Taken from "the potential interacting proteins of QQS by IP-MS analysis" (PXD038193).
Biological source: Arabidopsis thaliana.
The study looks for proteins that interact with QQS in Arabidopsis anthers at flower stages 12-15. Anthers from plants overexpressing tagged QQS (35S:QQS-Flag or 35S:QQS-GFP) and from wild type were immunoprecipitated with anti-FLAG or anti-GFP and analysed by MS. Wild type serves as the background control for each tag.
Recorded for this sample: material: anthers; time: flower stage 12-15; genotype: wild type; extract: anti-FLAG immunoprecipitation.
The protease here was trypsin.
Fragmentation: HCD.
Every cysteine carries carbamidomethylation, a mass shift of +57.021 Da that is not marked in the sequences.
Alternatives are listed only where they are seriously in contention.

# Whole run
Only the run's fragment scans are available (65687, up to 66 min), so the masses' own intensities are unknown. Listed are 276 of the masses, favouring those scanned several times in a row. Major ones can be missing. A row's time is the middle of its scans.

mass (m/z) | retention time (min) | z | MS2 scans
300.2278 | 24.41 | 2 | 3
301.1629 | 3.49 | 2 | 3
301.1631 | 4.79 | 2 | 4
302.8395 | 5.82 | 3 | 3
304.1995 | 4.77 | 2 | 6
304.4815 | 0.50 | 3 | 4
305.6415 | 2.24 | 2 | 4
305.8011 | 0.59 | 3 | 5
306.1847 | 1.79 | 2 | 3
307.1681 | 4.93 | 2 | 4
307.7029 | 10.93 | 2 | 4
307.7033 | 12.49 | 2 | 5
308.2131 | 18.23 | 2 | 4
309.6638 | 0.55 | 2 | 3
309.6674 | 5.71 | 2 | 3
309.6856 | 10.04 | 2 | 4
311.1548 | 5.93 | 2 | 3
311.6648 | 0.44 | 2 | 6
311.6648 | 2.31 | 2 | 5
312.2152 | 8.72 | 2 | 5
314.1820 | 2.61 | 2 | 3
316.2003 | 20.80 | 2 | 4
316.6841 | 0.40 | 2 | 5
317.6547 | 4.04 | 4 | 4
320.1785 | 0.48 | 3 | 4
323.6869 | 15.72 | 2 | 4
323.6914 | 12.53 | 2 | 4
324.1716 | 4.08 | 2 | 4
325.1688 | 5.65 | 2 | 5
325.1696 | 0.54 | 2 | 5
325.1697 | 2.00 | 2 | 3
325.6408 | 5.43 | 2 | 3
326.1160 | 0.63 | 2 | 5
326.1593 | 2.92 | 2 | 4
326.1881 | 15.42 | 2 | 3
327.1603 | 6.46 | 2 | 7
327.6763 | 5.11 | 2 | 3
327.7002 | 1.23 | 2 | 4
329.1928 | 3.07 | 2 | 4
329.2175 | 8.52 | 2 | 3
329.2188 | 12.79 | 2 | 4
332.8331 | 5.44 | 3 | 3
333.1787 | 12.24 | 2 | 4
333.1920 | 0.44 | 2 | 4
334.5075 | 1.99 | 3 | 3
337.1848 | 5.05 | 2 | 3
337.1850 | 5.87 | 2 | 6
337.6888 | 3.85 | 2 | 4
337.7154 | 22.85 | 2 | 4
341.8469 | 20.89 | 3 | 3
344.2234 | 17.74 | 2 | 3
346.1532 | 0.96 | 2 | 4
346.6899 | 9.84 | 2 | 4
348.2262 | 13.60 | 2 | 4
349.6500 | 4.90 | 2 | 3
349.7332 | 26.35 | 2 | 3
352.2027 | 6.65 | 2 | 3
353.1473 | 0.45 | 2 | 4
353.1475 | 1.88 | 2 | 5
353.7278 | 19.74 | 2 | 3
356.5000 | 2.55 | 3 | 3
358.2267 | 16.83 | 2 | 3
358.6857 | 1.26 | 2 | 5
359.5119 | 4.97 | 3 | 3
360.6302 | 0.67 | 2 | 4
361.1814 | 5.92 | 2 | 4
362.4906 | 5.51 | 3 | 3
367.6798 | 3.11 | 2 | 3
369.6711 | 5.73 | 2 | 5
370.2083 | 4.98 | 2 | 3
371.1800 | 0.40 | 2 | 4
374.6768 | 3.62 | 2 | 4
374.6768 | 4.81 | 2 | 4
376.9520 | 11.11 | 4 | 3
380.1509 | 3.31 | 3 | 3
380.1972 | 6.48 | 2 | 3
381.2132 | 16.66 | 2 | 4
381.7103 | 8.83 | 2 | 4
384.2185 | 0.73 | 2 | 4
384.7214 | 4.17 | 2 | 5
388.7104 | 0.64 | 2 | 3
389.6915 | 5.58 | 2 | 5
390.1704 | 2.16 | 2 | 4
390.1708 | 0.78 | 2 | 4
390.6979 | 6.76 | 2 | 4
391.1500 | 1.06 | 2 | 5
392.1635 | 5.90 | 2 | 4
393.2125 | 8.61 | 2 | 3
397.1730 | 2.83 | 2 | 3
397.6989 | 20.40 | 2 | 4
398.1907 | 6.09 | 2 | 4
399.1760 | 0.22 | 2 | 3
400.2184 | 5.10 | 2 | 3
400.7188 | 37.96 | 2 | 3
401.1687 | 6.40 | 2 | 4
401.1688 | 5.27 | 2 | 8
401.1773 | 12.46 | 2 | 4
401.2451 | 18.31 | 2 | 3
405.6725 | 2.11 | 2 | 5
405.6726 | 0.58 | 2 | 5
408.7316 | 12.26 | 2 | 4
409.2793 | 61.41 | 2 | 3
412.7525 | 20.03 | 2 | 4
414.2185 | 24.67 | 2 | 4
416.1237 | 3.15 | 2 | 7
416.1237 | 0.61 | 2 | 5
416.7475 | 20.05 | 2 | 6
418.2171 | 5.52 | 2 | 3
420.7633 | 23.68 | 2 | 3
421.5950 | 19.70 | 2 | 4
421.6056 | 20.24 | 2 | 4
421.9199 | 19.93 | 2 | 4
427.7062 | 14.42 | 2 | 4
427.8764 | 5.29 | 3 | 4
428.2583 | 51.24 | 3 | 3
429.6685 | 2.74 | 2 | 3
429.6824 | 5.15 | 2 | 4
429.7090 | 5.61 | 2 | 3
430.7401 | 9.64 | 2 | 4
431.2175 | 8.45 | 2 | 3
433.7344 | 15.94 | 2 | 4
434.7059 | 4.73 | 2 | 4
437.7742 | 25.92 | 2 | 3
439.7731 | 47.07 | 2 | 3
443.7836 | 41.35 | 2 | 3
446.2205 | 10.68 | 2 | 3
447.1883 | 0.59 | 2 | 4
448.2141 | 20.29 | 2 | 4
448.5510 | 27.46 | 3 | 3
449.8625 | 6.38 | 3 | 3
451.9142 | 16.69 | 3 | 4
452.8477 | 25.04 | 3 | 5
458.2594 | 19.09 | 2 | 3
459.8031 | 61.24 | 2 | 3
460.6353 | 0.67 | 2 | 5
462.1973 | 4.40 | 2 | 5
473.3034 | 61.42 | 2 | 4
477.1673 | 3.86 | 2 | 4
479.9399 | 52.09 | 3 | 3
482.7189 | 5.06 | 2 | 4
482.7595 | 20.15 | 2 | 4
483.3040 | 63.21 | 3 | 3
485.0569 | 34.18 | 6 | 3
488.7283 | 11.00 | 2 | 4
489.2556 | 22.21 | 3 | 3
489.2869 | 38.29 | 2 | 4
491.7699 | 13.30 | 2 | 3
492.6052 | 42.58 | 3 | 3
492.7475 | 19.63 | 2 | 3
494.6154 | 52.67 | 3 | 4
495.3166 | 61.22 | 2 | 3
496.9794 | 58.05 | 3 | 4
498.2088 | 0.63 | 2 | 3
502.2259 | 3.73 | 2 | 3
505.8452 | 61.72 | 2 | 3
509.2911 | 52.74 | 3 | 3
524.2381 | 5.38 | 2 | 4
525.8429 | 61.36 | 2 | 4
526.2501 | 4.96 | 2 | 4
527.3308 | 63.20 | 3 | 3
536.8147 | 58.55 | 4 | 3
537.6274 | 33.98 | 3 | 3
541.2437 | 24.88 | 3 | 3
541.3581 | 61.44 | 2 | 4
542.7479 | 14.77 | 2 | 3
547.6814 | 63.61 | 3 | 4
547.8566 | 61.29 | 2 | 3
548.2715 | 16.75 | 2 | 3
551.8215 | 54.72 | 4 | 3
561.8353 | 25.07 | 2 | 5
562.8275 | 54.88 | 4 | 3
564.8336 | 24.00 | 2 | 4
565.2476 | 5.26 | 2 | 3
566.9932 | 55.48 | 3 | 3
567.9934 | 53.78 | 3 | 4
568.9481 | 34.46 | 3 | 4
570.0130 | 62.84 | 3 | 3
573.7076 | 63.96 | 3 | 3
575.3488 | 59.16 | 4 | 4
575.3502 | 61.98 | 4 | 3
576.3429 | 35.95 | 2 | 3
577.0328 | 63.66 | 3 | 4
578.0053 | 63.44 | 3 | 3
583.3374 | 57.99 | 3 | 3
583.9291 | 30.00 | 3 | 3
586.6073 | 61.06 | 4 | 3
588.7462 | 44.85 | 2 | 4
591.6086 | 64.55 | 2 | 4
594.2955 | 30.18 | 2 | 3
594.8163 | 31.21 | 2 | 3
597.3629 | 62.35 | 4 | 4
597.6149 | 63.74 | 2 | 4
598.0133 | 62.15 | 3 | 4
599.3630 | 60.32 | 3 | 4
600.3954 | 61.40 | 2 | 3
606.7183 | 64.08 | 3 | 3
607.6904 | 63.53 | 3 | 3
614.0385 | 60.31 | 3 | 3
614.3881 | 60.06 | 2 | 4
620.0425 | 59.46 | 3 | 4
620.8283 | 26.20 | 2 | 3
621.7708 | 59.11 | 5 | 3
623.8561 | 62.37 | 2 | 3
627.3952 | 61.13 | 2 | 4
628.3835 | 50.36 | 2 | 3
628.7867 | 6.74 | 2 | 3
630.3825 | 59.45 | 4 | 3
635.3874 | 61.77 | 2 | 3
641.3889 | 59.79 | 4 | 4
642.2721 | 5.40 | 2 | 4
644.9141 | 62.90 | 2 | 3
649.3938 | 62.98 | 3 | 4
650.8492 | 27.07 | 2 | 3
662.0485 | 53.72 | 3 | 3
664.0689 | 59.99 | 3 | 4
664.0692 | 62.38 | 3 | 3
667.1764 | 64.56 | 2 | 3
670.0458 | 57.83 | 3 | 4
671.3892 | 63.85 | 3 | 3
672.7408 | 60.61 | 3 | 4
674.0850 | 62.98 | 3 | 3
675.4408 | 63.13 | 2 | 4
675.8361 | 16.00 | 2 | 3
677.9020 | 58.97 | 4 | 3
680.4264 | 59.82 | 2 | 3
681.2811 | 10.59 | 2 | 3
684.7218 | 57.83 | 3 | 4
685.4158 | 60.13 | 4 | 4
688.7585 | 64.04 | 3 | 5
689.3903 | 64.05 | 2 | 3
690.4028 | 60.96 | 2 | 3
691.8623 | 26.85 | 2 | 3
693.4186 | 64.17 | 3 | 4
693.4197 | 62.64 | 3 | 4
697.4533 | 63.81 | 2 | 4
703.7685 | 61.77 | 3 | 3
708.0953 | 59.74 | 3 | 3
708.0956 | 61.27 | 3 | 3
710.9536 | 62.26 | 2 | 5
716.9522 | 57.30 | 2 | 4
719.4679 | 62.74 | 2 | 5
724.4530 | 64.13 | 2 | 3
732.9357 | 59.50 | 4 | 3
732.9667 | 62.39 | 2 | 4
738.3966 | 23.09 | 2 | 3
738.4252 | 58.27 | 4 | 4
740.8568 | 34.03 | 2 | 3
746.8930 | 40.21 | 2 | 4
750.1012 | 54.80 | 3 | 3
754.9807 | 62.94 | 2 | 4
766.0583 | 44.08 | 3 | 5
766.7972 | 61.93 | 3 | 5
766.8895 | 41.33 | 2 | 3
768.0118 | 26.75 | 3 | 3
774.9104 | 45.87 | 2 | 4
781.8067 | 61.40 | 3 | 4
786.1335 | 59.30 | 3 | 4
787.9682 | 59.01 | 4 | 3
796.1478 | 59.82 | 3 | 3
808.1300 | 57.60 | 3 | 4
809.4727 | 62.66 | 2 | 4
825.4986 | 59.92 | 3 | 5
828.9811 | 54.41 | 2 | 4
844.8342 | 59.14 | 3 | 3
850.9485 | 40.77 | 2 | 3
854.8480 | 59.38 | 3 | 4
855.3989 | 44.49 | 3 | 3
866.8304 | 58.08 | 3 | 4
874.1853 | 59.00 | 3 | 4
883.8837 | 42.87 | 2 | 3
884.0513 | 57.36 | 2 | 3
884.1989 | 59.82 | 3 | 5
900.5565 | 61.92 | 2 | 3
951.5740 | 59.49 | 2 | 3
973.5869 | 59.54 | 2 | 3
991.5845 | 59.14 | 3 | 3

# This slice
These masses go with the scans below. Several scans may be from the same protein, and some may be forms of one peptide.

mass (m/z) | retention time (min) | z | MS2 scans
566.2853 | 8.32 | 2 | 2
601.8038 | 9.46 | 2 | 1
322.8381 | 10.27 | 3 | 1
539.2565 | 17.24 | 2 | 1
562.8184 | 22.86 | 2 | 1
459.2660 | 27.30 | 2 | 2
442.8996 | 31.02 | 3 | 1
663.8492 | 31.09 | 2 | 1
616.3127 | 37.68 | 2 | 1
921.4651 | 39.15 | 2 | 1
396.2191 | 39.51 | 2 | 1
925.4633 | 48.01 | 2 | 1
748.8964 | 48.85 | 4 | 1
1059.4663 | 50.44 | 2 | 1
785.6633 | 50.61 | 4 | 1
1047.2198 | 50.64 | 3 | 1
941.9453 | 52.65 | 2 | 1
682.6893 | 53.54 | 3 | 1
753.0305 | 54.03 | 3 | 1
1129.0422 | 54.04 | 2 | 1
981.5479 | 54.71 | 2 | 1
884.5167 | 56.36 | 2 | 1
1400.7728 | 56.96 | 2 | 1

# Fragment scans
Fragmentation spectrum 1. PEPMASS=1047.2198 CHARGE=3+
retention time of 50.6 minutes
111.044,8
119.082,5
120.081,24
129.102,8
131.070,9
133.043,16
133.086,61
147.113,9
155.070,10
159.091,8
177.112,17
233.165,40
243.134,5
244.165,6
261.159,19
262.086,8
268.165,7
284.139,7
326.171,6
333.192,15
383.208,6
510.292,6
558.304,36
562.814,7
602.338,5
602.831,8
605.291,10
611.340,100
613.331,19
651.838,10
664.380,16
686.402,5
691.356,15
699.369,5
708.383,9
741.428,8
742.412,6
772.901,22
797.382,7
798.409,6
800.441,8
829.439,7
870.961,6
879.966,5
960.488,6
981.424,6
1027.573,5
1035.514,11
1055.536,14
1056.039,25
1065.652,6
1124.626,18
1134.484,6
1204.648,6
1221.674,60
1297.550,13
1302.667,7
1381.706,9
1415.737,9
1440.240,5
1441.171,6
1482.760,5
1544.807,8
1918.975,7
Possible peptides:
#1 FLSDDSTLRPVAIELTCPPNINKPQWK	good, 90%
What each peak is:
120.08	imm F
129.10	y1-18
133.04	imm C(cam)
147.11	y1
159.09	imm W
233.17	a2
243.13	internal IE
261.16	b2
262.09	internal TC
268.17	internal PVA
333.19	y2
510.29	internal PVAIE
558.30	y4
562.81	y9^2
602.83	y10-17^2
611.34	y10^2
651.84	b12^2
664.38	internal PPNINK
686.40	y5
691.36	y11^2
699.37	b13-18^2
708.38	b13^2
772.90	b14^2
800.44	y6
829.44	b15^2
870.96	b16-18^2
879.97	b16^2
1027.57	y8
1035.51	b9
1124.63	y9
1204.65	y10-17
1221.67	y10
1302.67	b12
1381.71	y11
1440.24	y25^2
1482.76	y12
1544.81	b14
1918.98	b17

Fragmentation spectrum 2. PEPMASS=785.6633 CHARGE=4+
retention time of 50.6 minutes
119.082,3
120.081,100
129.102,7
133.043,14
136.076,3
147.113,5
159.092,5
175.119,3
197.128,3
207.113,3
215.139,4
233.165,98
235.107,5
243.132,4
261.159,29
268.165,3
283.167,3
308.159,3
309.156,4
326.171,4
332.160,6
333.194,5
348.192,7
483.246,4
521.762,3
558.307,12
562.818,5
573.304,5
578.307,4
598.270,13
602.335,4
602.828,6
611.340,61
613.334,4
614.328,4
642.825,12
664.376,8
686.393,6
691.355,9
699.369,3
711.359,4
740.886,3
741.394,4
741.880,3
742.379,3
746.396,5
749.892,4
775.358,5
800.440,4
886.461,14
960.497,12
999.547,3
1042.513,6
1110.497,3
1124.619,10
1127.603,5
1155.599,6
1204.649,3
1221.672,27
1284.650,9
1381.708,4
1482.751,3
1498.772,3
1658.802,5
Same neutral mass as scan 1, in a different charge state and at about the same time. Recurring here: scan 1's y6, y9, y9^2, y10, y10^2, y11, y11^2 and y12.
Possible peptides:
#1 FLSDDSTLRPVAIELTCPPNINKPQWK	good, 90%
What each peak is:
120.08	imm F
129.10	y1-18
133.04	imm C(cam)
147.11	y1
159.09	imm W
197.13	internal PV
215.14	internal TL
233.17	a2
243.13	internal IE
261.16	b2
268.17	internal PVA
309.16	internal PPN
333.19	y2
348.19	b3
558.31	y4
562.82	y9^2
602.83	y10-17^2
611.34	y10^2
664.38	internal PPNINK
686.39	y5
691.36	y11^2
699.37	b13-18^2
741.88	y12^2
742.38	y12^2 M+1
800.44	y6
960.50	y25^3
1124.62	y9
1204.65	y10-17
1221.67	y10
1284.65	b12-18
1381.71	y11
1482.75	y12

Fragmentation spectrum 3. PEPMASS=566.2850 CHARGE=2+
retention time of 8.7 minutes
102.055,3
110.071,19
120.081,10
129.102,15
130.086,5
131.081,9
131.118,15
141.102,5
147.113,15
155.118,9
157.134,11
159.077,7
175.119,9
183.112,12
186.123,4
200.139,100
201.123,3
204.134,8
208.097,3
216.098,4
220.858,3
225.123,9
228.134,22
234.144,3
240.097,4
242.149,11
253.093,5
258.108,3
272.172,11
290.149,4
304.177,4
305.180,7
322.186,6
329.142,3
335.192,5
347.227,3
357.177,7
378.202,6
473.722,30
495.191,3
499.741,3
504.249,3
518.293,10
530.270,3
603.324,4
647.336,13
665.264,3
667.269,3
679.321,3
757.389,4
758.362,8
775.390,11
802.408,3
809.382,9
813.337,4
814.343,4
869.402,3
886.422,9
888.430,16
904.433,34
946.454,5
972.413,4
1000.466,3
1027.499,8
Possible peptides:
#1 NIEQEGNTVK	firm, 99%
What each peak is:
102.06	imm E
129.10	y1-18
130.09	y1-17
147.11	y1
183.11	internal TV-18
200.14	a2
201.12	internal TV
216.10	internal NT
228.13	b2
240.10	internal EQ-18
258.11	internal EQ
347.23	y3
357.18	b3
518.29	y5
647.34	y6
757.39	y7-18
758.36	y7-17
775.39	y7
886.42	y8-18
904.43	y8

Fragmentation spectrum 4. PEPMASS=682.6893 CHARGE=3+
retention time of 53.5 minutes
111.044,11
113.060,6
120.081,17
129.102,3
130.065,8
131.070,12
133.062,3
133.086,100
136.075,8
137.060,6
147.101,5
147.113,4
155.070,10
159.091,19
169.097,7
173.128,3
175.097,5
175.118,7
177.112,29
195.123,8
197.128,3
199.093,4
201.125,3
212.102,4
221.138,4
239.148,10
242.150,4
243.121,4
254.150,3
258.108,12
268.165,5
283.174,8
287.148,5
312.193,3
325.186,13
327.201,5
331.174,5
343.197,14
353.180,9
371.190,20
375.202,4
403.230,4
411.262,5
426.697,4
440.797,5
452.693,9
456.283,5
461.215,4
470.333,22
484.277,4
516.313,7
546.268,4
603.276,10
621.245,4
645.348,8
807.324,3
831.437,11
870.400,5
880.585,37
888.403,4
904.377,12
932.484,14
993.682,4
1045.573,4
Possible peptides:
#1 PAVYGDPTSLITWEIVER	firm, 99%
What each peak is:
136.08	imm Y
159.09	imm W
169.10	b2
175.12	y1
268.17	b3
403.23	y3
516.31	y4
603.28	b6
645.35	y5
831.44	y6
870.40	b9-18
888.40	b9
932.48	y7
1045.57	y8

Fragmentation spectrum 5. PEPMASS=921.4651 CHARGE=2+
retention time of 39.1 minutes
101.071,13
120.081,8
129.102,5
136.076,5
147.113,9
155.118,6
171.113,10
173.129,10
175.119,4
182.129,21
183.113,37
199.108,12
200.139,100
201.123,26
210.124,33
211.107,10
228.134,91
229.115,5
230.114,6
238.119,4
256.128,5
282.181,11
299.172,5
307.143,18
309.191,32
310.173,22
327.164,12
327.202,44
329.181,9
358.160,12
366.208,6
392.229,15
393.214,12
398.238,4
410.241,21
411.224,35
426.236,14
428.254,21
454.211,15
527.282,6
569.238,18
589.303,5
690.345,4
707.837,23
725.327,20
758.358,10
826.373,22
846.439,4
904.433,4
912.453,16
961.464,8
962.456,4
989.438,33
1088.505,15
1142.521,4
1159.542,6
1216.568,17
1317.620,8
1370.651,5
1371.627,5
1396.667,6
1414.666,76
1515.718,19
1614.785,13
Possible peptides:
#1 QVVTPTGAVYTGVDFCK	good, 90%
What each peak is:
101.07	a1
120.08	imm F
129.10	y1-18
136.08	imm Y
147.11	y1
171.11	internal AV
173.13	internal VT-28
183.11	internal VT-18
199.11	internal TP
200.14	a2
201.12	internal VT
210.12	b2-18
211.11	b2-17
228.13	b2
230.11	internal TGA
238.12	internal PTG-18
256.13	internal PTG
307.14	y2
309.19	b3-18
310.17	b3-17
327.16	internal PTGA
327.20	b3
329.18	internal TGAV
410.24	b4-18
411.22	b4-17
426.24	internal PTGAV
428.25	b4
454.21	y3
569.24	y4
707.84	y13^2
725.33	y6
758.36	y14^2
826.37	y7
912.45	precursor-18^2
989.44	y8
1088.51	y9
1142.52	y10-17
1159.54	y10
1216.57	y11
1317.62	y12
1396.67	y13-18
1414.67	y13
1515.72	y14
1614.79	y15

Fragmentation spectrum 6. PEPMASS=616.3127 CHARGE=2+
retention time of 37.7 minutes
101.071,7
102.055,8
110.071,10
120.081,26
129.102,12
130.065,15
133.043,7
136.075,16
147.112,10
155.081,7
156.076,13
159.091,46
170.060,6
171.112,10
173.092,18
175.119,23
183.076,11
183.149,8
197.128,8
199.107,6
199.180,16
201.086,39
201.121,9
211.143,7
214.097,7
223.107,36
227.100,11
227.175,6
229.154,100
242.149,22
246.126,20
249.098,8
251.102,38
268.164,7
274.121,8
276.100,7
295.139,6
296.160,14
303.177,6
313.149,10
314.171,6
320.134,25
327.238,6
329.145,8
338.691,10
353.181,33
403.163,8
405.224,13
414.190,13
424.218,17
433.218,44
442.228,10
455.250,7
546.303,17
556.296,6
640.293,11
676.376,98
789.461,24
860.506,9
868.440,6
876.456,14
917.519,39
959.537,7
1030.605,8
Possible peptides:
#1 SYLPSQTPEPL	firm, 99%
What each peak is:
101.07	imm Q
102.06	imm E
136.08	imm Y
211.14	y2-18
223.11	a2
229.15	y2
251.10	b2
455.25	y4
556.30	y5
868.44	y8

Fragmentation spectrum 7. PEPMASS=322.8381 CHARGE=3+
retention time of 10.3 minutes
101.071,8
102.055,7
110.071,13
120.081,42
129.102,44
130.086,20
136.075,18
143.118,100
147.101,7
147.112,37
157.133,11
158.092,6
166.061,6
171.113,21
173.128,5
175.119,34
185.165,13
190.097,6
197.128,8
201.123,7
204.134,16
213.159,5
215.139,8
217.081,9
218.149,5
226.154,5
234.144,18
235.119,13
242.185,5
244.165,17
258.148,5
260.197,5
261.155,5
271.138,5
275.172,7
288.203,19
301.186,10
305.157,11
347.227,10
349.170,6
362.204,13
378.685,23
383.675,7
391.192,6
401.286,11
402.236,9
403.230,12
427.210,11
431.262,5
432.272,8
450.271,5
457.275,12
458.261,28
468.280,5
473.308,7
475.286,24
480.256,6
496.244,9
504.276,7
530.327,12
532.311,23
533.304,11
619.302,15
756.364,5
Possible peptides:
#1 LPHDISER	good, 90%
What each peak is:
102.06	imm E
110.07	imm H
158.09	y1-17
175.12	y1
378.69	y6^2
391.19	y3
427.21	y7^2
504.28	y4
619.30	y5
756.36	y6

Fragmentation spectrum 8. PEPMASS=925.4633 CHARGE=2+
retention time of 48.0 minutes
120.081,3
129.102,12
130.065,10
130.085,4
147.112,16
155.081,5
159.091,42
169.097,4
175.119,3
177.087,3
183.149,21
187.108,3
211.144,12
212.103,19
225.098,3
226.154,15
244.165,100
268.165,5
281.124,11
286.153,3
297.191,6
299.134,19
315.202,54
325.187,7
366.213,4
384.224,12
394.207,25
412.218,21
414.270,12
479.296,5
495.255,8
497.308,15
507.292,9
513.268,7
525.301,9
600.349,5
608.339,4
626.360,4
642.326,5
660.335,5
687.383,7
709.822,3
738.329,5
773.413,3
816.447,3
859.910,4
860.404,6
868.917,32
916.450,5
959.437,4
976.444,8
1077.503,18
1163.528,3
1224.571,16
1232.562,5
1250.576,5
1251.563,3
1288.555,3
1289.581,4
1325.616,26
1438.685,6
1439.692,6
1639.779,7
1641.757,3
Possible peptides:
#1 LPGGSITFTCESWVAPK	tentative, 50%
#2 LPGGSLTFTCESWVAPK	tentative, 50%
What each peak is, taking the likeliest candidate:
120.08	imm F
129.10	y1-18
130.09	y1-17
147.11	y1
155.08	internal PG
159.09	imm W
169.10	internal AP
183.15	a2
211.14	b2
212.10	internal PGG
226.15	y2-18
244.17	y2
268.17	b3
286.15	internal WV
297.19	y3-18
299.13	internal PGGS
315.20	y3
325.19	b4
384.22	a5
394.21	b5-18
412.22	b5
414.27	y4
497.31	a6
507.29	b6-18
513.27	internal PGGSIT
525.30	b6
600.35	y5
608.34	b7-18
687.38	y6
773.41	b8
859.91	y16-18^2
860.40	y16-17^2
868.92	y16^2
916.45	precursor-18^2
1077.50	y9
1163.53	b11
1224.57	y10
1232.56	b12-18
1250.58	b12
1325.62	y11
1639.78	y15

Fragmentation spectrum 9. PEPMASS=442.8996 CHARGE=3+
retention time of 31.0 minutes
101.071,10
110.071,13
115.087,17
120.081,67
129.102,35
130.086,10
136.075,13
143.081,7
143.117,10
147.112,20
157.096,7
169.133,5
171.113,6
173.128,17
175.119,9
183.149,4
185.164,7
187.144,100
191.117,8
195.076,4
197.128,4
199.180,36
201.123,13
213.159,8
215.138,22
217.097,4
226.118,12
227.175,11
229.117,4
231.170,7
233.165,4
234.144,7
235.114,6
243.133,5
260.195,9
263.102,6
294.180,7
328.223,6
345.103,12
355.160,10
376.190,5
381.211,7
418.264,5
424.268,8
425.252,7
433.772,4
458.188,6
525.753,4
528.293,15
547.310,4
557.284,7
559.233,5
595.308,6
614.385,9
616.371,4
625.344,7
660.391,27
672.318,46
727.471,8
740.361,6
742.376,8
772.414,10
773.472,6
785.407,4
Possible peptides:
#1 LSPQEPFPHFK	fair, 75%
#2 anything else	speculative, 25%
What each peak is:
101.07	imm Q
110.07	imm H
120.08	imm F
129.10	y1-18
130.09	y1-17
147.11	y1
173.13	a2
201.12	b2
294.18	y2
355.16	internal PQE
528.29	y4
772.41	y6

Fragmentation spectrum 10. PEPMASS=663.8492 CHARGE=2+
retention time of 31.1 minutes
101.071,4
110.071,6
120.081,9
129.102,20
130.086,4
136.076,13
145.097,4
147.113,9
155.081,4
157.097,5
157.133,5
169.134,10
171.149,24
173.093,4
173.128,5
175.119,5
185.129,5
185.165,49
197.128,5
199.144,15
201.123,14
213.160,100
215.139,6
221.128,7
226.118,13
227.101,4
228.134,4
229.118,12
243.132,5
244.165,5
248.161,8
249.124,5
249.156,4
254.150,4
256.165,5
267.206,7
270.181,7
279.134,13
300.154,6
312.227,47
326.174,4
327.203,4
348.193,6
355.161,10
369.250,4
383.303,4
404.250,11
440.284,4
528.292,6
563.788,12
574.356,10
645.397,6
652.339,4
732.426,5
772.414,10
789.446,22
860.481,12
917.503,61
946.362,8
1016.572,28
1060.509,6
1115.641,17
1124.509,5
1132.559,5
Possible peptides:
#1 LSPQEPFPHFK	tentative, 55%
#2 anything else	tentative, 45%
What each peak is:
101.07	imm Q
110.07	imm H
120.08	imm F
129.10	y1-18
130.09	y1-17
147.11	y1
173.13	a2
201.12	b2
270.18	a3
528.29	y4
563.79	y9^2
772.41	y6

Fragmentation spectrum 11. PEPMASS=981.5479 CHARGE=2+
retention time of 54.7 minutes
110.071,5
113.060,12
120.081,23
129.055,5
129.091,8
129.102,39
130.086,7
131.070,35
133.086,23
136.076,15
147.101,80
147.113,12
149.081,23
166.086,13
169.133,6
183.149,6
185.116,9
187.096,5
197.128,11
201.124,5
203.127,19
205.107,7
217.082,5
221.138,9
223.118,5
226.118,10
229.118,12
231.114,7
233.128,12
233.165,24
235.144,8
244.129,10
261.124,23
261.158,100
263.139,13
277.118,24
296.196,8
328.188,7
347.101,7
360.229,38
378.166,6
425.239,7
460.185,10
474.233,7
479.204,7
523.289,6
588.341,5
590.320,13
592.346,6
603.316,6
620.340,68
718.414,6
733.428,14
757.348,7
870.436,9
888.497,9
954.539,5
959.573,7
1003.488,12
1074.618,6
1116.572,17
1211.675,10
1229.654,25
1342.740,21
Possible peptides:
#1 LFVLDYHDLLLPYVNK	good, 90%
What each peak is:
110.07	imm H
120.08	imm F
129.10	y1-18
130.09	y1-17
136.08	imm Y
147.11	y1
201.12	internal LD-28
229.12	internal LD
233.13	internal PY-28
233.17	a2
235.14	internal YV-28
244.13	y2-17
261.12	internal PY
261.16	b2
263.14	internal YV
328.19	internal VLD
360.23	b3
474.23	internal PYVN
523.29	y4
588.34	b5
603.32	y5-17
620.34	y5
733.43	y6
1003.49	b8
1074.62	y9
1116.57	b9
1211.68	y10
1229.65	b10
1342.74	b11

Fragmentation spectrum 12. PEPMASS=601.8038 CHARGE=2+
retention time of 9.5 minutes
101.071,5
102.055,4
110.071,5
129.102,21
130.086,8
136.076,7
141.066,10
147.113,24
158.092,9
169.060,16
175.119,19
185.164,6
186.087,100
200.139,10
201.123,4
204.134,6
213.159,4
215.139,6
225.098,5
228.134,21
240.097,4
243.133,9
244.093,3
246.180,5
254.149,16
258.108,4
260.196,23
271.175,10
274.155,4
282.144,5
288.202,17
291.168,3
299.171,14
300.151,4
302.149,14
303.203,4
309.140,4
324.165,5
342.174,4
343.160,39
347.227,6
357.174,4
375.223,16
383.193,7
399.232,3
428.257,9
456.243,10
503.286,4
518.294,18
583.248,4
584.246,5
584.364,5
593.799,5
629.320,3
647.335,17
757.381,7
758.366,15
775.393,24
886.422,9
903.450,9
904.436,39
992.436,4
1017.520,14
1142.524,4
Compared with scan 3, the neutral mass is about 71.04 Da heavier. The peaks in common include that scan's y1, y3, y5, y6, y7 and y8. Shifted by that mass: scan 3's b2 to 299.17 (b3 here).
Possible peptides:
#1 ANIEQEGNTVK	firm, 99%
What each peak is:
101.07	imm Q
102.06	imm E
129.10	y1-18
130.09	y1-17
147.11	y1
158.09	a2
169.06	b2-17
186.09	b2
200.14	internal NI-28
201.12	internal TV
215.14	internal IE-28
228.13	internal NI
240.10	internal EQ-18
243.13	internal IE
246.18	y2
258.11	internal EQ
271.18	a3
282.14	b3-17
299.17	b3
347.23	y3
357.17	internal NIE
518.29	y5
629.32	y6-18
647.34	y6
757.38	y7-18
758.37	y7-17
775.39	y7
886.42	y8-18
904.44	y8
1017.52	y9

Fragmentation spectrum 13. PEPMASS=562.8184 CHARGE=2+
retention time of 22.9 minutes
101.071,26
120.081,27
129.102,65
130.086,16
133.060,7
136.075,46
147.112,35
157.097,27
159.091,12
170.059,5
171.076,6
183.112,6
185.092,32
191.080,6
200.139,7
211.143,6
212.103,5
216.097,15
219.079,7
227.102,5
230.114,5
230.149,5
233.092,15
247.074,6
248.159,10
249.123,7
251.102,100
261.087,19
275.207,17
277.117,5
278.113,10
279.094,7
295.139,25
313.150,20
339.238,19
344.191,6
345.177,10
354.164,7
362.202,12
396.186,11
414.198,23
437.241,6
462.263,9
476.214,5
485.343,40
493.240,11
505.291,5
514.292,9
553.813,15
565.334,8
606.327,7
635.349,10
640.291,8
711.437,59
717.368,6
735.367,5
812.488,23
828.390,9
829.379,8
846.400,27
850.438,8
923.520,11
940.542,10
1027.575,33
Possible peptides:
#1 PSQTPEPLKK	firm, 99%
What each peak is:
101.07	imm Q
129.10	y1-18
130.09	y1-17
147.11	y1
157.10	a2
185.09	b2
211.14	internal PL
212.10	internal QT-18
216.10	internal SQ
227.10	internal PE
230.11	internal QT
275.21	y2
295.14	b3-18
313.15	b3
339.24	internal PLK
396.19	b4-18
414.20	b4
437.24	internal PEPL
462.26	y8-17^2
485.34	y4
493.24	b5-18
505.29	y9-18^2
514.29	y9^2
553.81	precursor-18^2
565.33	internal PEPLK
640.29	b6
711.44	y6
812.49	y7
923.52	y8-17
940.54	y8
1027.58	y9

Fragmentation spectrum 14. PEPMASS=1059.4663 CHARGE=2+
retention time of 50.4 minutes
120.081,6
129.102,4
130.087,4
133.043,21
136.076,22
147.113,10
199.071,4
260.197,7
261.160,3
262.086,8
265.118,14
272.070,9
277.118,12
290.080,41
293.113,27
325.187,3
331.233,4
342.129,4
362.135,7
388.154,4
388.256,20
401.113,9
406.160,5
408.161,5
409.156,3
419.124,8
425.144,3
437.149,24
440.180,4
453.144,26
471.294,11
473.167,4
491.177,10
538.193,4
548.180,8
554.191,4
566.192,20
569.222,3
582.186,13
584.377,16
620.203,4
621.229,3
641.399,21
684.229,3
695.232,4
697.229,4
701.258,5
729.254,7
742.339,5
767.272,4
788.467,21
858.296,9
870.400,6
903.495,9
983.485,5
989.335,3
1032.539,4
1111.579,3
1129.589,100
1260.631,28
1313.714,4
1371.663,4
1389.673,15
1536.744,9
Possible peptides:
#1 YECEFEMPEDFGPVGAIK	firm, 99%
What each peak is:
120.08	imm F
129.10	y1-18
130.09	y1-17
133.04	imm C(cam)
136.08	imm Y
147.11	y1
260.20	y2
262.09	internal EC-28
265.12	a2
272.07	internal EC-18
277.12	internal EF
290.08	internal EC
293.11	b2
325.19	internal PVGA
331.23	y3
342.13	internal PED
388.26	y4
401.11	internal ECE-18
406.16	internal EFE
408.16	internal FEM
419.12	internal ECE
425.14	a3
437.15	internal CEF
453.14	b3
473.17	internal MPED
554.19	a4
566.19	internal ECEF
582.19	b4
584.38	y6
641.40	y7
701.26	a5
729.25	b5
788.47	y8
858.30	b6
903.50	y9
989.34	b7
1032.54	y10
1111.58	y11-18
1129.59	y11
1260.63	y12
1371.66	y13-18
1389.67	y13
1536.74	y14

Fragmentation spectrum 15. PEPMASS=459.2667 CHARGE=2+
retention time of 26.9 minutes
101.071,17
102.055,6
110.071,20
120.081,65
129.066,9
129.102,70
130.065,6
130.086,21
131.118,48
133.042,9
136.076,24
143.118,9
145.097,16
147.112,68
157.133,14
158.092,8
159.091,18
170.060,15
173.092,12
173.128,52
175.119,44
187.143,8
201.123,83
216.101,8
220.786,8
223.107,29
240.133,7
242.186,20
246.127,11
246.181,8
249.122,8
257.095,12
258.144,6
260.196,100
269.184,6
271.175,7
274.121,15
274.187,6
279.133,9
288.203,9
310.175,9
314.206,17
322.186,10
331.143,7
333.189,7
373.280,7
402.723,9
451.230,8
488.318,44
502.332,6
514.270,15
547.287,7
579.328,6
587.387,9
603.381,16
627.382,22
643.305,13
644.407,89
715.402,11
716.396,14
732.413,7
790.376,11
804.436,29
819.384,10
Possible peptides:
#1 LCGVSIIR	firm, 99%
What each peak is:
133.04	imm C(cam)
158.09	y1-17
175.12	y1
246.13	a2
271.18	y2-17
274.12	b2
288.20	y2
314.21	internal SII
331.14	b3
402.72	y7^2
488.32	y4
587.39	y5
627.38	y6-17
644.41	y6
804.44	y7

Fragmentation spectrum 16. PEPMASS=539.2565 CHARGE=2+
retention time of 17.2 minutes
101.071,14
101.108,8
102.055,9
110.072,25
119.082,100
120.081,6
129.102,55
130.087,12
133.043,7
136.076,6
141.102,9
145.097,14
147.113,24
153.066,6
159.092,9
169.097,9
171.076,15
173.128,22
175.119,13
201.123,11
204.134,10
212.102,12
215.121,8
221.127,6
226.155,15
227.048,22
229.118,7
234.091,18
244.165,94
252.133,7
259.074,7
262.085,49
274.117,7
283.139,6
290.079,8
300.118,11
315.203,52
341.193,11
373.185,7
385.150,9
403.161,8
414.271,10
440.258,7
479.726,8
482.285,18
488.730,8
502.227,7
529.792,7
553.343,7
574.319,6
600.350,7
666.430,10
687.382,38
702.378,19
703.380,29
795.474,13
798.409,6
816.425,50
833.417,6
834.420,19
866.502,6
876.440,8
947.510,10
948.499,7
Possible peptides:
#1 TCESWVAPK	firm, 99%
What each peak is:
101.11	imm K
102.06	imm E
129.10	y1-18
130.09	y1-17
133.04	imm C(cam)
147.11	y1
159.09	imm W
226.16	y2-18
234.09	a2
244.17	y2
262.09	b2
315.20	y3
373.19	internal SWV
385.15	internal ESW-18
403.16	internal ESW
414.27	y4
479.73	y8-18^2
488.73	y8^2
502.23	internal ESWV
600.35	y5
687.38	y6
798.41	y7-18
816.43	y7

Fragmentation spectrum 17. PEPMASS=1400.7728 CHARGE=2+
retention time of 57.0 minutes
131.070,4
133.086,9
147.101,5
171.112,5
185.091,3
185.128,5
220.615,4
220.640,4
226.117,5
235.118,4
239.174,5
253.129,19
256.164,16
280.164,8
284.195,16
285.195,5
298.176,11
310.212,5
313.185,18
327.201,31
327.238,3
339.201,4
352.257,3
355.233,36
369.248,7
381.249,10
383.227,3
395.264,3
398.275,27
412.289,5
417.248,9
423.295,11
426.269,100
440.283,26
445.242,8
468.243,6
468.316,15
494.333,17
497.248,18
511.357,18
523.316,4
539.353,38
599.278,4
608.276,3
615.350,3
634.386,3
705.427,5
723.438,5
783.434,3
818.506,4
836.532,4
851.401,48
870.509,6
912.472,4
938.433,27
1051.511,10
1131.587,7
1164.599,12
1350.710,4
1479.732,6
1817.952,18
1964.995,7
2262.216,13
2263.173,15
Possible peptides:
#1 AVLAALPSIFPQIESVLLSPQEPFPH	firm, 99%
What each peak is:
171.11	b2
185.09	internal PS
185.13	internal LA
226.12	internal PQ
235.12	y2-18
253.13	y2
256.16	internal LAA
280.16	internal LPS-18
284.20	b3
298.18	internal LPS
327.24	a4
339.20	internal PQI
355.23	b4
369.25	internal LAAL
398.28	a5
426.27	b5
445.24	internal PSIF
468.24	internal PQIE
497.25	y4
511.36	a6
539.35	b6
599.28	internal PQEPF
608.28	y5-18
705.43	b8-18
723.44	b8
818.51	b9-18
851.40	y7
938.43	y8
1051.51	y9
1131.59	y20^2
1164.60	y10
1350.71	y12
1479.73	y13
1817.95	y16
1965.00	y17

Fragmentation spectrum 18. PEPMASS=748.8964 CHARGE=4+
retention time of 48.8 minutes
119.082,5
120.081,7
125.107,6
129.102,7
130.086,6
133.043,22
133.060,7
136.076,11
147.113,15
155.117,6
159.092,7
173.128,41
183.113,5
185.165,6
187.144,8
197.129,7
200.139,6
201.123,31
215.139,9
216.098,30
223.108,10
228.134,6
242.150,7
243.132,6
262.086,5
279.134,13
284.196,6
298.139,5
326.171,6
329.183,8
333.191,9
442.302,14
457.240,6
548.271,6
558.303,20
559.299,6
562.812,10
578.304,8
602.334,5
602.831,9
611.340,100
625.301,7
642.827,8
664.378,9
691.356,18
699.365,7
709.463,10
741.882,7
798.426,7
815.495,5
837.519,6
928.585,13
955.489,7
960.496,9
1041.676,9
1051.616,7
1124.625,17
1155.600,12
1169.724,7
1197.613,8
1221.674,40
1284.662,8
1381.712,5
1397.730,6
Against scan 2, the neutral mass is about 147.07 Da lighter. Recurring here: that scan's y9, y9^2, y10, y10^2, y11, y11^2, y12^2 and y25^3. Shifted by that mass: scan 2's b3 to 201.12 (b2 here).
Possible peptides:
#1 LSDDSTLRPVAIELTCPPNINKPQWK	good, 90%
What each peak is:
129.10	y1-18
130.09	y1-17
133.04	imm C(cam)
147.11	y1
159.09	imm W
173.13	a2
183.11	b2-18
187.14	internal TL-28
197.13	internal PV
200.14	internal NI-28
201.12	b2
215.14	internal TL
228.13	internal NI
243.13	internal IE
262.09	internal TC
284.20	internal VAI
298.14	b3-18
333.19	y2
558.30	y4
562.81	y9^2
578.30	b11^2
602.83	y10-17^2
611.34	y10^2
664.38	internal PPNINK
691.36	y11^2
699.37	b13^2
741.88	y12^2
798.43	y13^2
960.50	y25^3
1124.63	y9
1155.60	b11
1221.67	y10
1381.71	y11
1397.73	b13

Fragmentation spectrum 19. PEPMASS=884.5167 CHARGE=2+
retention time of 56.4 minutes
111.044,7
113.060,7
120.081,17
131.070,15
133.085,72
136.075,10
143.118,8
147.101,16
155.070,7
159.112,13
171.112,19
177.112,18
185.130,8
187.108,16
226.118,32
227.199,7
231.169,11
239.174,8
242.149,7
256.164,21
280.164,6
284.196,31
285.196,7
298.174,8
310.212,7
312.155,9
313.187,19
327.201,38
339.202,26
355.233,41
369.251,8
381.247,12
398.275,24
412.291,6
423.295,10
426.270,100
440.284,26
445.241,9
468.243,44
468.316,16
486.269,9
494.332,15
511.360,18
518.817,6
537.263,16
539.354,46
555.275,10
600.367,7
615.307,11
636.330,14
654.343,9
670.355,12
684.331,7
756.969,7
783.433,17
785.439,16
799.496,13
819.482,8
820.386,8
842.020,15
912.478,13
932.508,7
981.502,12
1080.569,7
Compared with scan 17, this peptide measures about 1032.51 Da lighter. Recurring here: that scan's b2, b3, b4, b5 and b6. Shifted by that mass: that scan's y16 to 785.44 (y7 here).
Possible peptides:
#1 AVLAALPSIFPQIESVL	firm, 99%
What each peak is:
120.08	imm F
143.12	a2
171.11	b2
231.17	y2
256.16	internal LAA
280.16	internal LPS-18
284.20	b3
298.17	internal LPS
339.20	internal PQI
355.23	b4
369.25	internal LAAL
398.28	a5
426.27	b5
445.24	internal PSIF
468.24	internal PQIE
486.27	internal IFPQ
511.36	a6
539.35	b6
555.28	internal PQIES
654.34	internal PQIESV
670.36	internal PSIFPQ
785.44	y7
932.51	y8

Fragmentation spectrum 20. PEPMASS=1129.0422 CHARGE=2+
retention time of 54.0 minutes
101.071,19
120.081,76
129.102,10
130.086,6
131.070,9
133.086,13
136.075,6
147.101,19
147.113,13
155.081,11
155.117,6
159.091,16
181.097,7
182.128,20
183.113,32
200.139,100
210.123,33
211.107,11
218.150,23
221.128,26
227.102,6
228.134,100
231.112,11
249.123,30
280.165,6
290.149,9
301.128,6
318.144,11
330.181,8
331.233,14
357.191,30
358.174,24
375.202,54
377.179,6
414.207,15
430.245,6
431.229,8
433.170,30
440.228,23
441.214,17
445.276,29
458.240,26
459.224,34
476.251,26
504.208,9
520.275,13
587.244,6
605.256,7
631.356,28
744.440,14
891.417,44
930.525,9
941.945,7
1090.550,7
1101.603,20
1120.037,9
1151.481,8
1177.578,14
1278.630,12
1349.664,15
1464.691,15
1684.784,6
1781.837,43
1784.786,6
Possible peptides:
#1 QVFTPGYDATSCWLWNLAK	firm, 99%
What each peak is:
101.07	a1
120.08	imm F
129.10	y1-18
130.09	y1-17
136.08	imm Y
147.11	y1
155.08	internal PG
159.09	imm W
200.14	a2
210.12	b2-18
211.11	b2-17
218.15	y2
221.13	internal FT-28
228.13	b2
231.11	internal FT-18
249.12	internal FT
301.13	internal WN
318.14	internal PGY
331.23	y3
357.19	b3-18
358.17	b3-17
375.20	b3
433.17	internal PGYD
445.28	y4
458.24	b4-18
459.22	b4-17
476.25	b4
504.21	internal PGYDA
605.26	internal PGYDAT
631.36	y5
744.44	y6
891.42	y15^2
930.53	y7
941.95	y16^2
1090.55	y8
1120.04	precursor-18^2
1177.58	y9
1278.63	y10
1349.66	y11
1464.69	y12
1684.78	y14
1781.84	y15

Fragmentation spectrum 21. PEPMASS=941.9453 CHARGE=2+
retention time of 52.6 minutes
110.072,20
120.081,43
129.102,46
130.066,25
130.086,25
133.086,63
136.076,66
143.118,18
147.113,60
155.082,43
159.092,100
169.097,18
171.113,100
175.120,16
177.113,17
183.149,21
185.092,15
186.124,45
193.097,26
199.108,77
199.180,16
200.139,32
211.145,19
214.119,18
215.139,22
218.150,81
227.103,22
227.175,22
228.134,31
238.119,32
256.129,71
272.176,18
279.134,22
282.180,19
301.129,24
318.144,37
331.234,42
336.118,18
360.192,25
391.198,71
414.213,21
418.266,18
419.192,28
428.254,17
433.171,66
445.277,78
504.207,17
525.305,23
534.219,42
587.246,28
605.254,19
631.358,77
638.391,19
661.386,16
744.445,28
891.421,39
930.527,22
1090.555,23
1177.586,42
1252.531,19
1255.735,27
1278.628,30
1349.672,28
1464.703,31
Against scan 20, this peptide measures about 374.19 Da lighter. Recurring here: scan 20's y6, y7, y8, y9, y10, y11, y12 and y15^2.
Possible peptides:
#1 TPGYDATSCWLWNLAK	firm, 99%
What each peak is:
129.10	y1-18
130.09	y1-17
136.08	imm Y
147.11	y1
155.08	internal PG
159.09	imm W
171.11	a2
199.11	b2
200.14	y2-18
218.15	y2
228.13	a3
238.12	b3-18
256.13	b3
301.13	internal WN
318.14	internal PGY
331.23	y3
336.12	internal GYD
391.20	a4
414.21	internal LWN
419.19	b4
428.25	y4-17
433.17	internal PGYD
445.28	y4
504.21	internal PGYDA
534.22	b5
587.25	b6-18
605.25	b6
631.36	y5
744.45	y6
891.42	y15^2
930.53	y7
1090.56	y8
1177.59	y9
1252.53	b11
1278.63	y10
1349.67	y11
1464.70	y12

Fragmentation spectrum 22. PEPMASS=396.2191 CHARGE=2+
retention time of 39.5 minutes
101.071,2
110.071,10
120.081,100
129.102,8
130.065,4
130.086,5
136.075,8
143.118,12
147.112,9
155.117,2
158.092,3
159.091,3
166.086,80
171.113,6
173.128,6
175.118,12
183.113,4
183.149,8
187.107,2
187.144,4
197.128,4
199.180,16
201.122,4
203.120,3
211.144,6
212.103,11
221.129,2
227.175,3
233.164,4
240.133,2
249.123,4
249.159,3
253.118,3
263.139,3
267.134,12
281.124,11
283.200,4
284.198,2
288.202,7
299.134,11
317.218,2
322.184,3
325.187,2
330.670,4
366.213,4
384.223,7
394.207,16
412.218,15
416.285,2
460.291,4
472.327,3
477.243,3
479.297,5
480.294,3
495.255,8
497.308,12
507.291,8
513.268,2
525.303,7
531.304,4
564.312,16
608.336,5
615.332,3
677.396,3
Possible peptides:
#1 LPGGSITF	tentative, 50%
#2 LPGGSLTF	tentative, 50%
What each peak is, taking the likeliest candidate:
120.08	imm F
166.09	y1
173.13	internal SI-28
183.11	internal SI-18
183.15	a2
201.12	internal SI
211.14	b2
212.10	internal PGG
249.12	y2-18
267.13	y2
299.13	internal PGGS
325.19	b4
384.22	a5
394.21	b5-18
412.22	b5
497.31	a6
507.29	b6-18
513.27	internal PGGSIT
525.30	b6
608.34	b7-18

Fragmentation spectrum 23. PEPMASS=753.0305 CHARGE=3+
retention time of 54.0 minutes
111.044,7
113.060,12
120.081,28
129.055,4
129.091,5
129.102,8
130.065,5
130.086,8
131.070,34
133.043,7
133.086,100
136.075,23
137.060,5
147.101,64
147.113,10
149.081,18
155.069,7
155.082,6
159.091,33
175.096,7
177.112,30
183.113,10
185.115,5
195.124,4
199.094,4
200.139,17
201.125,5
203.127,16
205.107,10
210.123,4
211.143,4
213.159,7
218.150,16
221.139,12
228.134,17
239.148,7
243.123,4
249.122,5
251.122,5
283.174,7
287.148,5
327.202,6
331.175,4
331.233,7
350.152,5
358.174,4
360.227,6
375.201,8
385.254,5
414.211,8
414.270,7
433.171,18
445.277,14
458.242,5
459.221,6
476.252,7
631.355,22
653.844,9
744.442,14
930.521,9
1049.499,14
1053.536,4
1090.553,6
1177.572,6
Same neutral mass as scan 20, in a different charge state and at about the same time. Recurring here: that scan's y2, y3, y4, y5, y6, y7, y8 and y9.
Possible peptides:
#1 QVFTPGYDATSCWLWNLAK	firm, 99%
What each peak is:
120.08	imm F
129.10	y1-18
130.09	y1-17
133.04	imm C(cam)
136.08	imm Y
147.11	y1
159.09	imm W
200.14	a2
201.13	y2-17
210.12	b2-18
218.15	y2
228.13	b2
331.23	y3
358.17	b3-17
375.20	b3
414.21	internal LWN
433.17	internal PGYD
445.28	y4
458.24	b4-18
459.22	b4-17
476.25	b4
631.36	y5
744.44	y6
930.52	y7
1090.55	y8
1177.57	y9

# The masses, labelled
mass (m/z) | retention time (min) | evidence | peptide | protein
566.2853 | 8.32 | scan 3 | NIEQEGNTVK | LOX2
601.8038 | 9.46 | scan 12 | ANIEQEGNTVK | LOX2
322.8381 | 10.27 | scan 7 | LPHDISER | UKL1
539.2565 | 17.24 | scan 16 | TCESWVAPK | LOX2
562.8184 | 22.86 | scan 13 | PSQTPEPLKK | LOX2
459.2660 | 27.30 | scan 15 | LCGVSIIR | UKL1
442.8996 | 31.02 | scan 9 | LSPQEPFPHFK (uncertain) | LOX2, if the peptide is right
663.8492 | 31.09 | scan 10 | LSPQEPFPHFK (uncertain) | LOX2, if the peptide is right
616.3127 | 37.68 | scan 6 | SYLPSQTPEPL | LOX2
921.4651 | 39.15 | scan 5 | QVVTPTGAVYTGVDFCK | UKL1
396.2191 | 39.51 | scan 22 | LPGGSITF (I or L uncertain) | LOX2
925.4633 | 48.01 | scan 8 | LPGGSITFTCESWVAPK (I or L uncertain) | LOX2
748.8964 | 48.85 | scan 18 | LSDDSTLRPVAIELTCPPNINKPQWK | LOX2
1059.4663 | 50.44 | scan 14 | YECEFEMPEDFGPVGAIK | LOX2
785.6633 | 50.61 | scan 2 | FLSDDSTLRPVAIELTCPPNINKPQWK | LOX2
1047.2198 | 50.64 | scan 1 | FLSDDSTLRPVAIELTCPPNINKPQWK | LOX2
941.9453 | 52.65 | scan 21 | TPGYDATSCWLWNLAK | LOX2
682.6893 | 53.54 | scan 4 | PAVYGDPTSLITWEIVER | LOX2
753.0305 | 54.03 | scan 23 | QVFTPGYDATSCWLWNLAK | LOX2
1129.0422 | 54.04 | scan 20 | QVFTPGYDATSCWLWNLAK | LOX2
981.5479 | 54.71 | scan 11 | LFVLDYHDLLLPYVNK | LOX2
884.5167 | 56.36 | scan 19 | AVLAALPSIFPQIESVL | LOX2
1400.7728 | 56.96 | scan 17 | AVLAALPSIFPQIESVLLSPQEPFPH | LOX2

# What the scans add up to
- Scans 1, 2, 3, 4, 6, 8, 11, 12, 13, 14, 16, 17, 18, 19, 20, 21, 22 and 23: 16 peptides of Lipoxygenase 2, chloroplastic (LOX2, P38418). These scans cover residues 57-67, 137-154, 172-188, 202-214, 315-340, 427-444, 461-476 and 493-538 of its 896 residues. Scans 9 and 10 may belong here too.
- Scans 5, 7 and 15: 3 peptides of Uridine/cytidine kinase UKL1, chloroplastic (UKL1, Q9FKS0). These scans cover residues 326-342, 344-351 and 389-396 of its 486 residues.